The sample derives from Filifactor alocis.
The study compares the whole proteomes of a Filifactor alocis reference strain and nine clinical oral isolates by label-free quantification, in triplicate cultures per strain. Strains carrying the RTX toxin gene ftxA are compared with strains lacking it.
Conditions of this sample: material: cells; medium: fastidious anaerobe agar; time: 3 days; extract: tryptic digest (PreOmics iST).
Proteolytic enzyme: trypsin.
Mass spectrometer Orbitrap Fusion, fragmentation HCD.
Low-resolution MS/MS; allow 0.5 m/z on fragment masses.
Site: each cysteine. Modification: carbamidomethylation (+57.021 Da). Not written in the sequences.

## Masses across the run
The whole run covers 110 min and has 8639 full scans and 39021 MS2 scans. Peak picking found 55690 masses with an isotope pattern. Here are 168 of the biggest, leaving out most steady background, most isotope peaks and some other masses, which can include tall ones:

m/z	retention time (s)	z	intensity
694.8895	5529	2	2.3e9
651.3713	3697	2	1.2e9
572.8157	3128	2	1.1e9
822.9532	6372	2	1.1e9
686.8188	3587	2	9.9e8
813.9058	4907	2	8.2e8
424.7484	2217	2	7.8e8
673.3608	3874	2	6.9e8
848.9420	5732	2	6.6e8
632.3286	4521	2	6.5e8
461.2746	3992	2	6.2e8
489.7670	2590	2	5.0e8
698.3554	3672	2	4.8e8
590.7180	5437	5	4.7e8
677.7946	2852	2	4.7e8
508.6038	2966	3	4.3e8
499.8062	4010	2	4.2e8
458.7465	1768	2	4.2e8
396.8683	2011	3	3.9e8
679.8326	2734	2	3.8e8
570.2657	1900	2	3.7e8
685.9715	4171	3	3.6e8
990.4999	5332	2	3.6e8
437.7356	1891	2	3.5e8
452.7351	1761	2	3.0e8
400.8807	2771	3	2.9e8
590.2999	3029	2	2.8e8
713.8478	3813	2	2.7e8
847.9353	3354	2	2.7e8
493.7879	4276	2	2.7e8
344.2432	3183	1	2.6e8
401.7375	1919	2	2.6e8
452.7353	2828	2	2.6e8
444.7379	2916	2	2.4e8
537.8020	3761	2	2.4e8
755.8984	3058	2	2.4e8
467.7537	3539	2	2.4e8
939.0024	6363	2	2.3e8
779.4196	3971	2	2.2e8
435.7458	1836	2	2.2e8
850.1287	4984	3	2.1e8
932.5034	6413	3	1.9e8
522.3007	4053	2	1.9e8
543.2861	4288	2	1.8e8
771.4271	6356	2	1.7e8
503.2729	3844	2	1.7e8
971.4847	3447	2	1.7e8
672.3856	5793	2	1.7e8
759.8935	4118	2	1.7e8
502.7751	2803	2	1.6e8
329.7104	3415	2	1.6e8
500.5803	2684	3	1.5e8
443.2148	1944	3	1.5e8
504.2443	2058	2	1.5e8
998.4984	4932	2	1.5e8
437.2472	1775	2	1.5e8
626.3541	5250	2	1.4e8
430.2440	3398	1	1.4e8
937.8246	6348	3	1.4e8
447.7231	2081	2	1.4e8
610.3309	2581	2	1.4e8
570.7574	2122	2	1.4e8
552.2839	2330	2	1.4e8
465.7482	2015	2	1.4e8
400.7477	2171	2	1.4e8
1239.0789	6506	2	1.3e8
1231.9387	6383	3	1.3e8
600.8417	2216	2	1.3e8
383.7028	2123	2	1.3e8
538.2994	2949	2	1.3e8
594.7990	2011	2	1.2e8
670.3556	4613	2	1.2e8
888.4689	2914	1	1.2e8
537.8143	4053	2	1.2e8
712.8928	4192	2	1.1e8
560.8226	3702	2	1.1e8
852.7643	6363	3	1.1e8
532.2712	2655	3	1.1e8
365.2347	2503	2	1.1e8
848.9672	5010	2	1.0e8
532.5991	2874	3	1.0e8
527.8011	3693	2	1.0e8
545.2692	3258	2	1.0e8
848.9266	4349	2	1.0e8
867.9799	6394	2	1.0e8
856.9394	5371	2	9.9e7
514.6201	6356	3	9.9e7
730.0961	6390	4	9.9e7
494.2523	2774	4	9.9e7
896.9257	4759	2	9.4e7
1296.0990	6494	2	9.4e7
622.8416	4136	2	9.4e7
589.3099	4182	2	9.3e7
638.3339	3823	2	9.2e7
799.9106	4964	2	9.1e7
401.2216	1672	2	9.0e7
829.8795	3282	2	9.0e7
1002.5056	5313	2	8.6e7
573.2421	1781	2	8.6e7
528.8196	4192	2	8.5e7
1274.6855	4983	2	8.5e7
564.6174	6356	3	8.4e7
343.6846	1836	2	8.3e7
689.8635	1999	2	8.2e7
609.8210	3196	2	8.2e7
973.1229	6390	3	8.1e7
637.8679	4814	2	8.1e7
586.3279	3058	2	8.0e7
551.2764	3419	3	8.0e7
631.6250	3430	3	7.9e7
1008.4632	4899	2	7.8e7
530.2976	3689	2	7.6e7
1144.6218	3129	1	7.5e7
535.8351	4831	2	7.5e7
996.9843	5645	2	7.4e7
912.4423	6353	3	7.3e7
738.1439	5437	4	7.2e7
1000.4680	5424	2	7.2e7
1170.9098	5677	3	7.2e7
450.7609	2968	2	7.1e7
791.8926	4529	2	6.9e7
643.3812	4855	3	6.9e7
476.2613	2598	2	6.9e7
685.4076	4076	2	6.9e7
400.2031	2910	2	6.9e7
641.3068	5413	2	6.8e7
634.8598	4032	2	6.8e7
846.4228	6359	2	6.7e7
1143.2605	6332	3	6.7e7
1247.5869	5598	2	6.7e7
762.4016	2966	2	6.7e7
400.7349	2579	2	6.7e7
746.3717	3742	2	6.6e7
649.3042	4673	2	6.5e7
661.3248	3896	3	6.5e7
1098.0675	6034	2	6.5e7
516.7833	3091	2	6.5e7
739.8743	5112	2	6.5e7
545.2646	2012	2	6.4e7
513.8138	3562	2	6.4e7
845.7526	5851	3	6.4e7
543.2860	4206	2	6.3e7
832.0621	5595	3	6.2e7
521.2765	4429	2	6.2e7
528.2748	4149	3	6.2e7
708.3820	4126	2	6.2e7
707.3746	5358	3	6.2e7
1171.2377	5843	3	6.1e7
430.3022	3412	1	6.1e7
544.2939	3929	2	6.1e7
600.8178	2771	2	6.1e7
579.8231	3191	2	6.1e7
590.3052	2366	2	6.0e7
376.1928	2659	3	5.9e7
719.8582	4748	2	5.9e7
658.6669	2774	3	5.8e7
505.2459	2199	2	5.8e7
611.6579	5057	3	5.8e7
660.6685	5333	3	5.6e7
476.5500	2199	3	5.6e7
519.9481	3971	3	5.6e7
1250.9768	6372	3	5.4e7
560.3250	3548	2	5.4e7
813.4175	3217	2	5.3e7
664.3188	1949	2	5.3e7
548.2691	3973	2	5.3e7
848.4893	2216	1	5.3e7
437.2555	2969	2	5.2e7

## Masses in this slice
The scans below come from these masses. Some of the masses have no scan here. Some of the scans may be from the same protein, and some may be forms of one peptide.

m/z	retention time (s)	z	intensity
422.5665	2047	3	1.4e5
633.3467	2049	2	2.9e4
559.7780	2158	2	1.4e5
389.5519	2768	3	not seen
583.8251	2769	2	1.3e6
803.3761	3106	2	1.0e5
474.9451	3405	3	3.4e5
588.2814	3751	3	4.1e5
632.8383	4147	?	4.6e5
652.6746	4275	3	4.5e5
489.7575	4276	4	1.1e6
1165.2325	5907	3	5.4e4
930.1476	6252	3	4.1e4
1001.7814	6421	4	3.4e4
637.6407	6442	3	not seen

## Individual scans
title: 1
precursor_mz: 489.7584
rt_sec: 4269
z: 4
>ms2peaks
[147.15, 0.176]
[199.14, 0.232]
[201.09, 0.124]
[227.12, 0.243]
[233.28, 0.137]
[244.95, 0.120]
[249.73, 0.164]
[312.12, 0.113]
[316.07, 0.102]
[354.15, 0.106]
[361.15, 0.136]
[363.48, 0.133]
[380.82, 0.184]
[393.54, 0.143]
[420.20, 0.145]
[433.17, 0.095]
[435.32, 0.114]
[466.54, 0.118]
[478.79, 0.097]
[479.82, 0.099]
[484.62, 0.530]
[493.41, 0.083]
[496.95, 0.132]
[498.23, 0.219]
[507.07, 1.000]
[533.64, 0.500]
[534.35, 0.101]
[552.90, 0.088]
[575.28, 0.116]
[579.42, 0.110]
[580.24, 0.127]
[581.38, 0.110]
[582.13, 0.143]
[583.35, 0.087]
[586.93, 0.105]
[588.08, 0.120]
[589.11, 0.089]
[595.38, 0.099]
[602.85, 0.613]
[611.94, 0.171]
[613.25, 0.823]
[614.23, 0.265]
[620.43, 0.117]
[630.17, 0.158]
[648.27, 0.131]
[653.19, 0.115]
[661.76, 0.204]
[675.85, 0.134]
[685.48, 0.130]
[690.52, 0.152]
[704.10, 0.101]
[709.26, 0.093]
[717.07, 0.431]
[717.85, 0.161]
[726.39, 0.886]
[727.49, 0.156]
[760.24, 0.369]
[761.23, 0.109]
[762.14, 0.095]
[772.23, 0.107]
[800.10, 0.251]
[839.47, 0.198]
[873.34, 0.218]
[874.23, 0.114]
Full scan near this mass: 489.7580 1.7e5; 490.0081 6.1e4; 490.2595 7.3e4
Peptide call: EDLFERTPEILDHTIK, 99%
Assigned peaks: 147.15 (y1); 227.12 (b2-H2O); 244.95 (b2); 361.15 (y3); 484.62 (y8++ or y12+++); 498.23 (y4); 533.64 (y9++ or y13+++); 613.25 (y5); 614.23 (y5 13C); 661.76 (y11++); 726.39 (y6); 727.49 (y6 13C); 800.10 (y13++); 839.47 (y7); 873.34 (b7-H2O); 874.23 (b7-H2O 13C)

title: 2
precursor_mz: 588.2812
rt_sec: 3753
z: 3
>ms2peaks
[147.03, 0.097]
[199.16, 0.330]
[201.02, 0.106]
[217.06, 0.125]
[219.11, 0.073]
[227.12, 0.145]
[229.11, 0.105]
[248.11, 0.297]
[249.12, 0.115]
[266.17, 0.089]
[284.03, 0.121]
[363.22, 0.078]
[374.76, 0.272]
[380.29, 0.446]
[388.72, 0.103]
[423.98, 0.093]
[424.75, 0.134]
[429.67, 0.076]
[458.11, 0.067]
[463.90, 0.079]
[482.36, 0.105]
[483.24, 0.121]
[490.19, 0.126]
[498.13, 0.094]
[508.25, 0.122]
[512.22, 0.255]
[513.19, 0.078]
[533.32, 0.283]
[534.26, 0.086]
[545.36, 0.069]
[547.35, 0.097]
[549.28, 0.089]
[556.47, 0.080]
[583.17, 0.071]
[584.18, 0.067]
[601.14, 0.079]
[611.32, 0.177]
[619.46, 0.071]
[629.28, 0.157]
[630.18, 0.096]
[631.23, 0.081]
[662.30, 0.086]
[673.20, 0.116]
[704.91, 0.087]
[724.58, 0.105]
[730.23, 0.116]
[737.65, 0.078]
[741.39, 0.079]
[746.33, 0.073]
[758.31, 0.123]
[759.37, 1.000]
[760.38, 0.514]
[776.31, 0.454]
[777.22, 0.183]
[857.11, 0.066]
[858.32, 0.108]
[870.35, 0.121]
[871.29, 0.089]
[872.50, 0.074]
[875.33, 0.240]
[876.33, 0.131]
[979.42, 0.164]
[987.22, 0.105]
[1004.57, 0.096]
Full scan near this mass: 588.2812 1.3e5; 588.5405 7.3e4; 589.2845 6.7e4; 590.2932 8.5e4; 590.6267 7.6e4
Peptide call: ESHQFFVEPEGLDTK, 99%
Assigned peaks: 147.03 (y1); 217.06 (b2); 248.11 (y2); 363.22 (y3); 380.29 (y7++); 388.72 (b6++); 533.32 (y5); 534.26 (y5 13C); 545.36 (y14+++); 611.32 (b5-H2O); 629.28 (b5); 662.30 (y6); 741.39 (y7-H2O); 758.31 (b13++ or b6-H2O); 759.37 (y7); 760.38 (y7 13C); 776.31 (b6); 777.22 (b6 13C); 875.33 (b7); 876.33 (b7 13C); 1004.57 (b8)

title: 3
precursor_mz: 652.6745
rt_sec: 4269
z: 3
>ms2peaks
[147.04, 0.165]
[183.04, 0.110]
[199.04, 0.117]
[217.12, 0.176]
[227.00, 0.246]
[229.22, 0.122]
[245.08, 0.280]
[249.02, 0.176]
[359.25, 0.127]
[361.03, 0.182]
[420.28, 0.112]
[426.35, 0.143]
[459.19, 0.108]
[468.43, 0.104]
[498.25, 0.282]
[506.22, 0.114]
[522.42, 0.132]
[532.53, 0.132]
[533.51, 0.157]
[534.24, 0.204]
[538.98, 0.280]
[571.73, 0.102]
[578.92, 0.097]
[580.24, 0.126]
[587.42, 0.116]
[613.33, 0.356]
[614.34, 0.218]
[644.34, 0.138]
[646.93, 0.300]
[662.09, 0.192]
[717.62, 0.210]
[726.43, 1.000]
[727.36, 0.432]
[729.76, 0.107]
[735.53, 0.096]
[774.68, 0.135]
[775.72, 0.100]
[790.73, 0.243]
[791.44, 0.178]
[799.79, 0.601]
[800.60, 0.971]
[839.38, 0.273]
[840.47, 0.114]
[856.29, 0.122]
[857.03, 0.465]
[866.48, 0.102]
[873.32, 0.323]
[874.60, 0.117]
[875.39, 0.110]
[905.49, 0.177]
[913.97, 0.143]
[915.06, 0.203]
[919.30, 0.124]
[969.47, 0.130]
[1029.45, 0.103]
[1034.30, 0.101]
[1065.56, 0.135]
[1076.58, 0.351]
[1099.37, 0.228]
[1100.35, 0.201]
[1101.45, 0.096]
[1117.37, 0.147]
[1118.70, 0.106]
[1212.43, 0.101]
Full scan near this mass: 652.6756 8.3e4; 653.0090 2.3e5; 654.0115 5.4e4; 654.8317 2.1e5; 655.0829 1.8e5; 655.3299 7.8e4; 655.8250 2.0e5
Same neutral mass as scan 1, at another charge and at about the same time. Recurring here: scan 1's b2, y1, y4, y5, y6, y7, y11++ and y13++.
Peptide call: EDLFERTPEILDHTIK, 99%
Assigned peaks: 147.04 (y1); 217.12 (a2); 227.00 (b2-H2O); 245.08 (b2); 420.28 (y7++); 498.25 (y4); 533.51 (y9++); 613.33 (y5); 646.93 (prec-H2O+++); 662.09 (y11++); 726.43 (y6); 727.36 (y6 13C); 729.76 (b12++); 799.79 (y13++); 839.38 (y7); 840.47 (y7 13C); 873.32 (b7-H2O); 913.97 (y15++); 1065.56 (y9); 1117.37 (b9)

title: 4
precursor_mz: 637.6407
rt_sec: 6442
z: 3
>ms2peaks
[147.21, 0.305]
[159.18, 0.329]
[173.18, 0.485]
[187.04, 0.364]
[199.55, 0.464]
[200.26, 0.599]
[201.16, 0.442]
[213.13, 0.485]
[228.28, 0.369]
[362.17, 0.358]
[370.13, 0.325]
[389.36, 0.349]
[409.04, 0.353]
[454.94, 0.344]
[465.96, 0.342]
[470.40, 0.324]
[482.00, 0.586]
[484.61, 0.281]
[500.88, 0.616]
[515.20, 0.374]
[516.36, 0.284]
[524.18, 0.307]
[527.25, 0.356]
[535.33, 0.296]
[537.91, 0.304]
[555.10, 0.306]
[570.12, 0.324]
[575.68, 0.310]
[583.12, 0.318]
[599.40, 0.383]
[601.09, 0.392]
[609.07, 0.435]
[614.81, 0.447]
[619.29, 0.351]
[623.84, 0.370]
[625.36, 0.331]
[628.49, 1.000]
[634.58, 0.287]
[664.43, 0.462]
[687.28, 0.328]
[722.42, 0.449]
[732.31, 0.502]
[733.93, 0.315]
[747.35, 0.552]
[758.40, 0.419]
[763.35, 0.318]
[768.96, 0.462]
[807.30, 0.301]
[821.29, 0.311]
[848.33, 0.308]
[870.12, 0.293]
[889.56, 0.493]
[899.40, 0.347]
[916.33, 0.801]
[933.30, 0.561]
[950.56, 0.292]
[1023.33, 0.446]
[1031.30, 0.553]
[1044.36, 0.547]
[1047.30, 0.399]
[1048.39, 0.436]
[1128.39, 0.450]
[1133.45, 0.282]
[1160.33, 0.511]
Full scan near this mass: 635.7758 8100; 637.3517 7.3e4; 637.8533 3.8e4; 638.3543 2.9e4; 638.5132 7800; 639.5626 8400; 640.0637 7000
Peptide call: not identified

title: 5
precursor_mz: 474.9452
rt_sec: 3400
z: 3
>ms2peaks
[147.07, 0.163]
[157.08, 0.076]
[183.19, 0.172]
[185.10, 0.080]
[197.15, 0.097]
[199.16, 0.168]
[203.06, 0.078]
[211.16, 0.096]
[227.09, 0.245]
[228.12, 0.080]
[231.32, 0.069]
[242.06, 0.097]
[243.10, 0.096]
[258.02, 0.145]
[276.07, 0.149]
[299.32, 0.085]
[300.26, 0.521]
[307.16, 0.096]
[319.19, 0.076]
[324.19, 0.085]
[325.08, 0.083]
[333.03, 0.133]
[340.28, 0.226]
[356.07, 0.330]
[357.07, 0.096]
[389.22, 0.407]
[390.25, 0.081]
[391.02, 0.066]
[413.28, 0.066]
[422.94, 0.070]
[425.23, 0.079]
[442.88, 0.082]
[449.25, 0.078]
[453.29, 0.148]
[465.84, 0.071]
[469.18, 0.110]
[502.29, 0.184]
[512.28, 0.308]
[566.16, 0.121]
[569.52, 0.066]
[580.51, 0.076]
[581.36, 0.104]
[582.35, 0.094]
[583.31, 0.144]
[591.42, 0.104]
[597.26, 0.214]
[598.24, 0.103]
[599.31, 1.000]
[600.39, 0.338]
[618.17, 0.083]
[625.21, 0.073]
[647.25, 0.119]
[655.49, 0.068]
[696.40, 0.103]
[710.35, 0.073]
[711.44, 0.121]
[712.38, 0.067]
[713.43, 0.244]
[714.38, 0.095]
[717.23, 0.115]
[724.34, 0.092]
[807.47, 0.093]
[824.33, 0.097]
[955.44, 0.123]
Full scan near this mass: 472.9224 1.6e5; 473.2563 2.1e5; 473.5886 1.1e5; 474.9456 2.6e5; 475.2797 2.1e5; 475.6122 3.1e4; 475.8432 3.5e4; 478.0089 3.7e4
Peptide call: IKPEEINPLLEK, 99%
Assigned peaks: 147.07 (y1); 242.06 (b2); 276.07 (y2); 299.32 (b5++); 300.26 (y5++); 356.07 (b6++); 389.22 (y3); 390.25 (y3 13C); 502.29 (y4); 581.36 (y5-H2O); 591.42 (y10++); 597.26 (b5); 598.24 (b5 13C); 599.31 (y5); 600.39 (y5 13C); 655.49 (y11++); 696.40 (y6-NH3); 710.35 (b6); 713.43 (y6); 714.38 (y6 13C); 824.33 (b7); 955.44 (y8)

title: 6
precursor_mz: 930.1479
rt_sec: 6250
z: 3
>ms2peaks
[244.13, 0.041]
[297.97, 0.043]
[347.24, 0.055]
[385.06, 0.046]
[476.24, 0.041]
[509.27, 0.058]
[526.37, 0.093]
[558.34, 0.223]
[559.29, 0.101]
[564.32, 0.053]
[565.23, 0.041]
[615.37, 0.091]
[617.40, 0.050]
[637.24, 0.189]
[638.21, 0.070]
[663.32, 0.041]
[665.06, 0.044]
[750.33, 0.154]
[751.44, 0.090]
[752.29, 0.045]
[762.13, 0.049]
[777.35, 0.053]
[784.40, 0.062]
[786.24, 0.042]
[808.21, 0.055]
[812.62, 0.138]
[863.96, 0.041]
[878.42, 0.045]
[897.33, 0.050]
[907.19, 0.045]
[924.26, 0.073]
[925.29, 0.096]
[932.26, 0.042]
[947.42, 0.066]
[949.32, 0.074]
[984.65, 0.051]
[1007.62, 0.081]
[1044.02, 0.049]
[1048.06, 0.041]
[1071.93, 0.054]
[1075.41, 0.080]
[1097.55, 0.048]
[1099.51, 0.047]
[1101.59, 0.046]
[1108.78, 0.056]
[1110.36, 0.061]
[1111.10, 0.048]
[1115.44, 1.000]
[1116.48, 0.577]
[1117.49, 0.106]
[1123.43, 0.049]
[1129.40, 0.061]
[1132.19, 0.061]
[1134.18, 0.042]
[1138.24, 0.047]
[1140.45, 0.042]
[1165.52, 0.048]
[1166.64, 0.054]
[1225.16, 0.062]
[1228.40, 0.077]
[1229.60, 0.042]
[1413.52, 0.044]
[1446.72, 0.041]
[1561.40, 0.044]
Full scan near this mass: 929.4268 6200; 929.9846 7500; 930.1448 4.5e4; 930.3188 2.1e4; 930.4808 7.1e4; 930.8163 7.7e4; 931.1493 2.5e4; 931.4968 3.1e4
Peptide call: VFMGEVNFPSGPLGQIPAEQLTESLK, 90%
Assigned peaks: 347.24 (y3); 476.24 (y4); 558.34 (y10++); 564.32 (b5); 663.32 (b6); 777.35 (b7); 812.62 (y15++); 907.19 (b8-NH3); 947.42 (y8); 1115.44 (y10); 1116.48 (y10 13C); 1165.52 (b11); 1413.52 (y13)

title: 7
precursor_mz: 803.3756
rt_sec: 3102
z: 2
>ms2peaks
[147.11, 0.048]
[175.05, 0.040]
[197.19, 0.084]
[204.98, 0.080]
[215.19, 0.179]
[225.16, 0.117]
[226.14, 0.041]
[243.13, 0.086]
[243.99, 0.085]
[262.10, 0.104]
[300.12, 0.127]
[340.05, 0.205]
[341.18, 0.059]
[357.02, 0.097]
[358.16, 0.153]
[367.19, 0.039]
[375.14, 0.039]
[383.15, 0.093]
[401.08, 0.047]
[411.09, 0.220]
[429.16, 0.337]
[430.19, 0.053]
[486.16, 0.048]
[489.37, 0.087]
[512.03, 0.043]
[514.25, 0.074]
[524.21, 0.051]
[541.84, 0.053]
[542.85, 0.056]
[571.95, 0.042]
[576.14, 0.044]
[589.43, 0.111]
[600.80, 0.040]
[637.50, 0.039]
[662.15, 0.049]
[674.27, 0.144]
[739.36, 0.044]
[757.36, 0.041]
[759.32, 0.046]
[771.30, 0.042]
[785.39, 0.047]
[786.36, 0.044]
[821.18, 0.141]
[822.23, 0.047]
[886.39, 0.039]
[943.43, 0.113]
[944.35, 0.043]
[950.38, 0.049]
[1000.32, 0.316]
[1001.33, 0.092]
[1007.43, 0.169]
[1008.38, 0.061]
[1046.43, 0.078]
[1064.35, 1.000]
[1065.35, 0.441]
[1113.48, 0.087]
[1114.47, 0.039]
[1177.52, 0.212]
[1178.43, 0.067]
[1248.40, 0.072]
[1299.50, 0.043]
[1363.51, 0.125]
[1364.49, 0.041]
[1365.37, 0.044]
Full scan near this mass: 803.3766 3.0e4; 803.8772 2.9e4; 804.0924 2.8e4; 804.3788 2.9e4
Peptide call: EIDALGGEM[Oxidation]GQNIDK, 99%
Assigned peaks: 147.11 (y1); 215.19 (a2); 225.16 (b2-H2O); 243.13 (b2); 262.10 (y2); 340.05 (b3-H2O); 358.16 (b3); 375.14 (y3); 401.08 (a4); 411.09 (b4-H2O or y7++); 429.16 (b4); 430.19 (b4 13C); 489.37 (y4); 514.25 (a5); 524.21 (b5-H2O); 589.43 (y11++); 674.27 (y6); 757.36 (a8); 785.39 (b8); 821.18 (y7); 822.23 (y7 13C); 950.38 (y8); 1007.43 (y9); 1008.38 (y9 13C); 1046.43 (y10-H2O); 1064.35 (y10); 1065.35 (y10 13C); 1177.52 (y11); 1178.43 (y11 13C); 1248.40 (y12); 1363.51 (y13); 1364.49 (y13 13C)

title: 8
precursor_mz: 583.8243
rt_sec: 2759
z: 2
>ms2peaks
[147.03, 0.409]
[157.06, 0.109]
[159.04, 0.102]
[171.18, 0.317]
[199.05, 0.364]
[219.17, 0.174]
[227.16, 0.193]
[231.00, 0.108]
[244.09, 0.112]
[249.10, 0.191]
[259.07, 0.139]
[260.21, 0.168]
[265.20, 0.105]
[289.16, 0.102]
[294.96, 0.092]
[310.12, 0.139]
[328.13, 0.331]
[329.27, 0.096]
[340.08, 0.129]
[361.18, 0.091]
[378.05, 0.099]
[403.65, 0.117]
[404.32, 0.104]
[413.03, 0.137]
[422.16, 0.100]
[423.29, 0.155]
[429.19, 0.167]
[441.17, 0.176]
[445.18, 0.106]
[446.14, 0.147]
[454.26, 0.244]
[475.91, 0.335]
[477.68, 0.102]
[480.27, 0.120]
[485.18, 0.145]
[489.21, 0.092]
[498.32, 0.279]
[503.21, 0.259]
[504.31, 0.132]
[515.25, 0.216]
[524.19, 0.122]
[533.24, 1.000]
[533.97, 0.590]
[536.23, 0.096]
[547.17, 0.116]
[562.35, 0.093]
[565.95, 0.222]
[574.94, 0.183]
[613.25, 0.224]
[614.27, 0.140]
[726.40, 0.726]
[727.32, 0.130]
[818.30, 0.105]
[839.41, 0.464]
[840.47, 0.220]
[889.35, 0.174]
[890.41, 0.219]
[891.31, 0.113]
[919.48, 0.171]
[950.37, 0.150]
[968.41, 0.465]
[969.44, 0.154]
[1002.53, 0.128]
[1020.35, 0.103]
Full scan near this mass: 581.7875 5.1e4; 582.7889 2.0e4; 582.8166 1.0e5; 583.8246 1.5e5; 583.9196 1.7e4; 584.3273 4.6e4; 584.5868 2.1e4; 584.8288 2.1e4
Relative to scan 3, the neutral mass is about 789.37 Da lighter. The peaks in common include that scan's y1, y4, y5, y6, y7 and y9++. Moved by the same mass: that scan's b9 to 328.13 (b3 here).
Peptide call: TPEILDHTIK, 99%
Assigned peaks: 147.03 (y1); 171.18 (a2); 199.05 (b2); 260.21 (y2); 310.12 (b3-H2O); 328.13 (b3); 361.18 (y3); 441.17 (b4); 475.91 (y8-H2O++); 480.27 (y4-H2O); 498.32 (y4); 533.24 (y9++); 536.23 (b5-H2O); 574.94 (prec-H2O++); 613.25 (y5); 726.40 (y6); 727.32 (y6 13C); 839.41 (y7); 840.47 (y7 13C); 889.35 (b8-H2O); 968.41 (y8); 969.44 (y8 13C); 1002.53 (b9-H2O)

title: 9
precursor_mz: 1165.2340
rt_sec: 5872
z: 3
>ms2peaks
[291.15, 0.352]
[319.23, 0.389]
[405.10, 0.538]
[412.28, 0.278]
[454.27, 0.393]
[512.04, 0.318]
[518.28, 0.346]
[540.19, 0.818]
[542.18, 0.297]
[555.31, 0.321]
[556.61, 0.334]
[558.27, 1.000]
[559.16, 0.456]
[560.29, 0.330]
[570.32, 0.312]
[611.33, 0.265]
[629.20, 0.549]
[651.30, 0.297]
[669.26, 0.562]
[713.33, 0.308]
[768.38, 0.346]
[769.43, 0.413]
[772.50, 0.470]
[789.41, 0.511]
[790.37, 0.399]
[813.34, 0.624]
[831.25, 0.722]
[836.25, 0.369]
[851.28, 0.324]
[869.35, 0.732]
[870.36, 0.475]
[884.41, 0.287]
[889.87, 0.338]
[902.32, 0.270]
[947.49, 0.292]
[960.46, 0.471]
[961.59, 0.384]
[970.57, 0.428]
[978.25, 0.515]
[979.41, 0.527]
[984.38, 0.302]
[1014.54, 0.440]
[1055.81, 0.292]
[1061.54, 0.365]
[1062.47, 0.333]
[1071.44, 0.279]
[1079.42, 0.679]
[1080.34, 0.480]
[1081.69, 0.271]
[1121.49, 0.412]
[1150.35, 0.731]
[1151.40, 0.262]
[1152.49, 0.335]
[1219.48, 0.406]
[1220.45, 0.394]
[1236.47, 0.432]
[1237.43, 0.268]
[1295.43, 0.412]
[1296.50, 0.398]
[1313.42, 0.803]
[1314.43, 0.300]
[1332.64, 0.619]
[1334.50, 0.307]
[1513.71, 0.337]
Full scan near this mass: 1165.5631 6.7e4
Peptide call: not identified

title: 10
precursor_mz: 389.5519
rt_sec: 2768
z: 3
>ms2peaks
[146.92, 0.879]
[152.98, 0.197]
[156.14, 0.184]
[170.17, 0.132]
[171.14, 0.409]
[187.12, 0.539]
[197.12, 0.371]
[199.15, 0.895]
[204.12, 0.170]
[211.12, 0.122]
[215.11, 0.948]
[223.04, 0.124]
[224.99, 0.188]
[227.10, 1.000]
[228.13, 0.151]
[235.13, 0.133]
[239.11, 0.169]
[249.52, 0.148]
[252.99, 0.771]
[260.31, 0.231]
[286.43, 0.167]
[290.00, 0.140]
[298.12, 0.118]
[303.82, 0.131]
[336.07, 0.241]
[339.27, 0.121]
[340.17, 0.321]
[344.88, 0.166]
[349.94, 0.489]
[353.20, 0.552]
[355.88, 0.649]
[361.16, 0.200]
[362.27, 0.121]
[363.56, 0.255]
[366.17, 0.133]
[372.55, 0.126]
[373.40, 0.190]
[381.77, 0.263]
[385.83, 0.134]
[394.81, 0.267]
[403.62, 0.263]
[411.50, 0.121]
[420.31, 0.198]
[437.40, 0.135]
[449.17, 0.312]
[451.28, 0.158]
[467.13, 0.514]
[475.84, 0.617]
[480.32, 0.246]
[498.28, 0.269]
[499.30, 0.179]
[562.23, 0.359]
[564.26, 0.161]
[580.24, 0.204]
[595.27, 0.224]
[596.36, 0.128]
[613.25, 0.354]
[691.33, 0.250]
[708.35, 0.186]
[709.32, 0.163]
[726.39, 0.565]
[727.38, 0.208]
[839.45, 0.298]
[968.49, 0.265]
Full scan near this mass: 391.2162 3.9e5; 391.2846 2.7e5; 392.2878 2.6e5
Same neutral mass as scan 8, at another charge and at about the same time. Recurring here: scan 8's b2, y1, y3, y4, y5, y6, y7 and y8.
Peptide call: TPEILDHTIK, 99%
Assigned peaks: 146.92 (y1); 171.14 (a2); 199.15 (b2); 355.88 (y9+++); 361.16 (y3); 394.81 (b7-H2O++); 403.62 (b7++); 420.31 (y7++); 498.28 (y4); 613.25 (y5); 726.39 (y6); 727.38 (y6 13C); 839.45 (y7); 968.49 (y8)

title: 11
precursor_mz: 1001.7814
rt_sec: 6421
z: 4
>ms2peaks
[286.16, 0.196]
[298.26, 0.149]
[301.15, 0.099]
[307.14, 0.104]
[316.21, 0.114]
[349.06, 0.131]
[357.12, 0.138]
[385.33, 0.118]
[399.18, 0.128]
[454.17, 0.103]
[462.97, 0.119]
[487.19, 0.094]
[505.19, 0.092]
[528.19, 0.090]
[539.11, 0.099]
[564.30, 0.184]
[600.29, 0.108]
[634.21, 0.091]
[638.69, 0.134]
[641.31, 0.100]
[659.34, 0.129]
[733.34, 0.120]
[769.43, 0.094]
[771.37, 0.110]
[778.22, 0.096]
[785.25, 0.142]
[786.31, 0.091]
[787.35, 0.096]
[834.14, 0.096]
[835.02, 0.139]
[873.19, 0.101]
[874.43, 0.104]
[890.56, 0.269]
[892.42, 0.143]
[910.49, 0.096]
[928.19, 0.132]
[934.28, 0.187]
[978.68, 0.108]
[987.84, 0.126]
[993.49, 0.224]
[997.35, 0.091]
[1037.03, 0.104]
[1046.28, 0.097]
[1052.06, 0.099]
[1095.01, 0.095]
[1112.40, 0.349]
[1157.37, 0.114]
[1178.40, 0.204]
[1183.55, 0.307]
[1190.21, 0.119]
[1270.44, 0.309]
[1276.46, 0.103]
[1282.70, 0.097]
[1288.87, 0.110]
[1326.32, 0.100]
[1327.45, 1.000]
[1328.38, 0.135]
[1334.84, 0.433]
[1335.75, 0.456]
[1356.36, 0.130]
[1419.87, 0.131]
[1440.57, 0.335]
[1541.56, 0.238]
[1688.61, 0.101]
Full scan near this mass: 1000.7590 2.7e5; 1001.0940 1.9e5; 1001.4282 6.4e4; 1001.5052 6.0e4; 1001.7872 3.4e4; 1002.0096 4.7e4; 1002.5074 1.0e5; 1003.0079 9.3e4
Peptide call: not identified

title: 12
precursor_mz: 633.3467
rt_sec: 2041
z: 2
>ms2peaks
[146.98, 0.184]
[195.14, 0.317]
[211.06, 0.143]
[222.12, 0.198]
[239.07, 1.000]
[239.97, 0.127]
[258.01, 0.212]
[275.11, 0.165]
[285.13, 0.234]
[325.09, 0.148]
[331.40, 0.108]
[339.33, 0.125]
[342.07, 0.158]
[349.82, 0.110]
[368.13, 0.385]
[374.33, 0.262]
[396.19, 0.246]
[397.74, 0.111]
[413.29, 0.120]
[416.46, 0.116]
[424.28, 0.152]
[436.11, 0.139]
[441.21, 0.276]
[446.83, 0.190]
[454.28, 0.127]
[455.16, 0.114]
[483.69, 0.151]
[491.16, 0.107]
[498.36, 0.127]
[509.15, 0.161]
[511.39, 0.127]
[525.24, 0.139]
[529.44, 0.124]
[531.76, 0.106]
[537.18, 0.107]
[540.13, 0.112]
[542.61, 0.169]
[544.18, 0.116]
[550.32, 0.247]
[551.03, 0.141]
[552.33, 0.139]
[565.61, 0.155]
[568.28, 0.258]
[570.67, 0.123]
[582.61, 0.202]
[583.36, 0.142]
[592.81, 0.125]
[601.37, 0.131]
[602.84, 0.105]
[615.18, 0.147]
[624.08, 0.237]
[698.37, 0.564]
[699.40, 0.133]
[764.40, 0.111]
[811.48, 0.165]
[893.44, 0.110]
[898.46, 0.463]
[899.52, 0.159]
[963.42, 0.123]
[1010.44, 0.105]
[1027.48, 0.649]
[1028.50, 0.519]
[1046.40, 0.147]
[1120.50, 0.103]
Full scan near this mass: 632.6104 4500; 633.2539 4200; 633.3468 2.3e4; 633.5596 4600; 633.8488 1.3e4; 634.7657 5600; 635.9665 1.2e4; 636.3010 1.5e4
Peptide call: THESLPVQVQK, 99%
Assigned peaks: 146.98 (y1); 211.06 (a2); 239.07 (b2); 275.11 (y2); 349.82 (y6++); 368.13 (b3); 374.33 (y3); 455.16 (b4); 550.32 (b5-H2O); 568.28 (b5); 601.37 (y5); 698.37 (y6); 699.40 (y6 13C); 764.40 (b7); 811.48 (y7); 898.46 (y8); 899.52 (y8 13C); 1027.48 (y9); 1028.50 (y9 13C)

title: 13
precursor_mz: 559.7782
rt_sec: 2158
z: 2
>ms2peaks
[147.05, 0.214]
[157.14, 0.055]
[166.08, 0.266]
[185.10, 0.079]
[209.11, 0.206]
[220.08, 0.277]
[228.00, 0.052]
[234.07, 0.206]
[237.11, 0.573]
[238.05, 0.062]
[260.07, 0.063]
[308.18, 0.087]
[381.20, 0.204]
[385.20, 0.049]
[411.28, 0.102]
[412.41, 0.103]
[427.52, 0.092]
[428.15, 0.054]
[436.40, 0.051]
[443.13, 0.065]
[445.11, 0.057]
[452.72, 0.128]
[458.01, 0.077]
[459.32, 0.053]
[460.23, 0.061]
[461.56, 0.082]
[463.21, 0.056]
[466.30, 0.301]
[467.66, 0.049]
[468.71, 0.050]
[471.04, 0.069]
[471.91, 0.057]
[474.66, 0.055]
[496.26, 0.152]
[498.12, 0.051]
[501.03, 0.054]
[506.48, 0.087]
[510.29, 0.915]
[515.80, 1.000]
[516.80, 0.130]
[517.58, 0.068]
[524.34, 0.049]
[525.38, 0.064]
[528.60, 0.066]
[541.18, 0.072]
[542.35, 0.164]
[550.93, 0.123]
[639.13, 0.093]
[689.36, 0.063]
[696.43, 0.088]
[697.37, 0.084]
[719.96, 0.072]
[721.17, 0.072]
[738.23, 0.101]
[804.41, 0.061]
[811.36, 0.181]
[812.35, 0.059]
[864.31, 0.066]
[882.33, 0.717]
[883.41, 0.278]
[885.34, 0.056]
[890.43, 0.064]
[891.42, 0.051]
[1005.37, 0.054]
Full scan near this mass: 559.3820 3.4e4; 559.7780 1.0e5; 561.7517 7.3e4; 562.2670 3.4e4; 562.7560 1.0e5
Peptide call: VHADSIDFSK, 99%
Assigned peaks: 147.05 (y1); 209.11 (a2); 220.08 (b2-NH3); 234.07 (y2); 237.11 (b2); 308.18 (b3); 381.20 (y3); 496.26 (y4); 510.29 (b5 or y9++); 550.93 (prec-H2O++); 696.43 (y6); 738.23 (b7); 811.36 (y7); 812.35 (y7 13C); 864.31 (y8-H2O); 882.33 (y8); 883.41 (y8 13C); 885.34 (b8)

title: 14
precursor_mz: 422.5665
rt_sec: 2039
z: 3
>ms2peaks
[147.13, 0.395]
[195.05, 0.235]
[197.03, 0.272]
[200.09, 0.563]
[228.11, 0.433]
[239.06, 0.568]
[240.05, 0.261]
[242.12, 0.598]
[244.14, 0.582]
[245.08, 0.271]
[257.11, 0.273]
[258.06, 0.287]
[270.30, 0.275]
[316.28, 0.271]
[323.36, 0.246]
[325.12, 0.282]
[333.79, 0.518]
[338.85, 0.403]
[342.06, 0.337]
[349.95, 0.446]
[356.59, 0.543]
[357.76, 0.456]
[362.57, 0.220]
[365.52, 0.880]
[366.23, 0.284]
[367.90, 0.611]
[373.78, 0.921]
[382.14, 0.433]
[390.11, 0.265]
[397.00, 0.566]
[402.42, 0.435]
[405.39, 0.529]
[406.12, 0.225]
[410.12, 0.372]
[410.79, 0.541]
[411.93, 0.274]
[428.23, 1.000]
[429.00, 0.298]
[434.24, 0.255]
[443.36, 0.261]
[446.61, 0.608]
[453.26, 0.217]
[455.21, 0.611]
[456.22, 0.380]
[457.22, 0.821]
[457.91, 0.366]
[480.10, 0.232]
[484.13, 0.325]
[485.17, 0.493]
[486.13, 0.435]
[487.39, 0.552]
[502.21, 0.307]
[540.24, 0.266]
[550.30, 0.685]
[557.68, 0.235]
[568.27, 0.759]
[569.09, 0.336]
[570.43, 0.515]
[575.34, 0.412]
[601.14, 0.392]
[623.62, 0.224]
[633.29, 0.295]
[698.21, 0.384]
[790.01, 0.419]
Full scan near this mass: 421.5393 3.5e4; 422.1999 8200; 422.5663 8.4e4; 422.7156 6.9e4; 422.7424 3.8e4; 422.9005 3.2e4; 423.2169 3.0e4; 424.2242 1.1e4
The same neutral mass as scan 12, in a different charge state and at about the same time. Recurring here: that scan's b2, b4, b5, y1, y5, y6 and y6++.
Peptide call: THESLPVQVQK, 99%
Assigned peaks: 147.13 (y1); 228.11 (b4++); 239.06 (b2); 257.11 (y2-H2O); 258.06 (y2-NH3); 349.95 (y6++); 406.12 (y7++); 446.61 (b8++); 455.21 (b4); 502.21 (y4); 568.27 (b5); 569.09 (b5 13C); 601.14 (y5); 698.21 (y6)

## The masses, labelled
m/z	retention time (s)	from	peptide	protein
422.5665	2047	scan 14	THESLPVQVQK	mnmG
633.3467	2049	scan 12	THESLPVQVQK	mnmG
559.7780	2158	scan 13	VHADSIDFSK	mnmG
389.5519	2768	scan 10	TPEILDHTIK	Peptidase, M20/M25/M40 family (D6GTB8)
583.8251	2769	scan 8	TPEILDHTIK	Peptidase, M20/M25/M40 family (D6GTB8)
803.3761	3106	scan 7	EIDALGGEM[Oxidation]GQNIDK	mnmG
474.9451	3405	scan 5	IKPEEINPLLEK	mnmG
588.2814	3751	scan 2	ESHQFFVEPEGLDTK	mnmG
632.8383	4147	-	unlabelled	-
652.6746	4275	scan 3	EDLFERTPEILDHTIK	Peptidase, M20/M25/M40 family (D6GTB8)
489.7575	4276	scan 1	EDLFERTPEILDHTIK	Peptidase, M20/M25/M40 family (D6GTB8)
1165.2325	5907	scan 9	unlabelled	-
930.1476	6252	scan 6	VFMGEVNFPSGPLGQIPAEQLTESLK	mnmG
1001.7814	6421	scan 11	unlabelled	-
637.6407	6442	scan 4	unlabelled	-

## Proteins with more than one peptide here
- Scans 1, 3, 8 and 10: 2 peptides of Peptidase, M20/M25/M40 family (HMPREF0389_01356, D6GTB8). These scans cover residues 527-542 of its 546 residues.
- Scans 2, 5, 6, 7, 12, 13 and 14: 6 peptides of tRNA uridine 5-carboxymethylaminomethyl modification enzyme MnmG (mnmG, D6GSX0). These scans cover residues 63-77, 164-189, 206-215, 292-306, 486-497 and 529-539 of its 629 residues.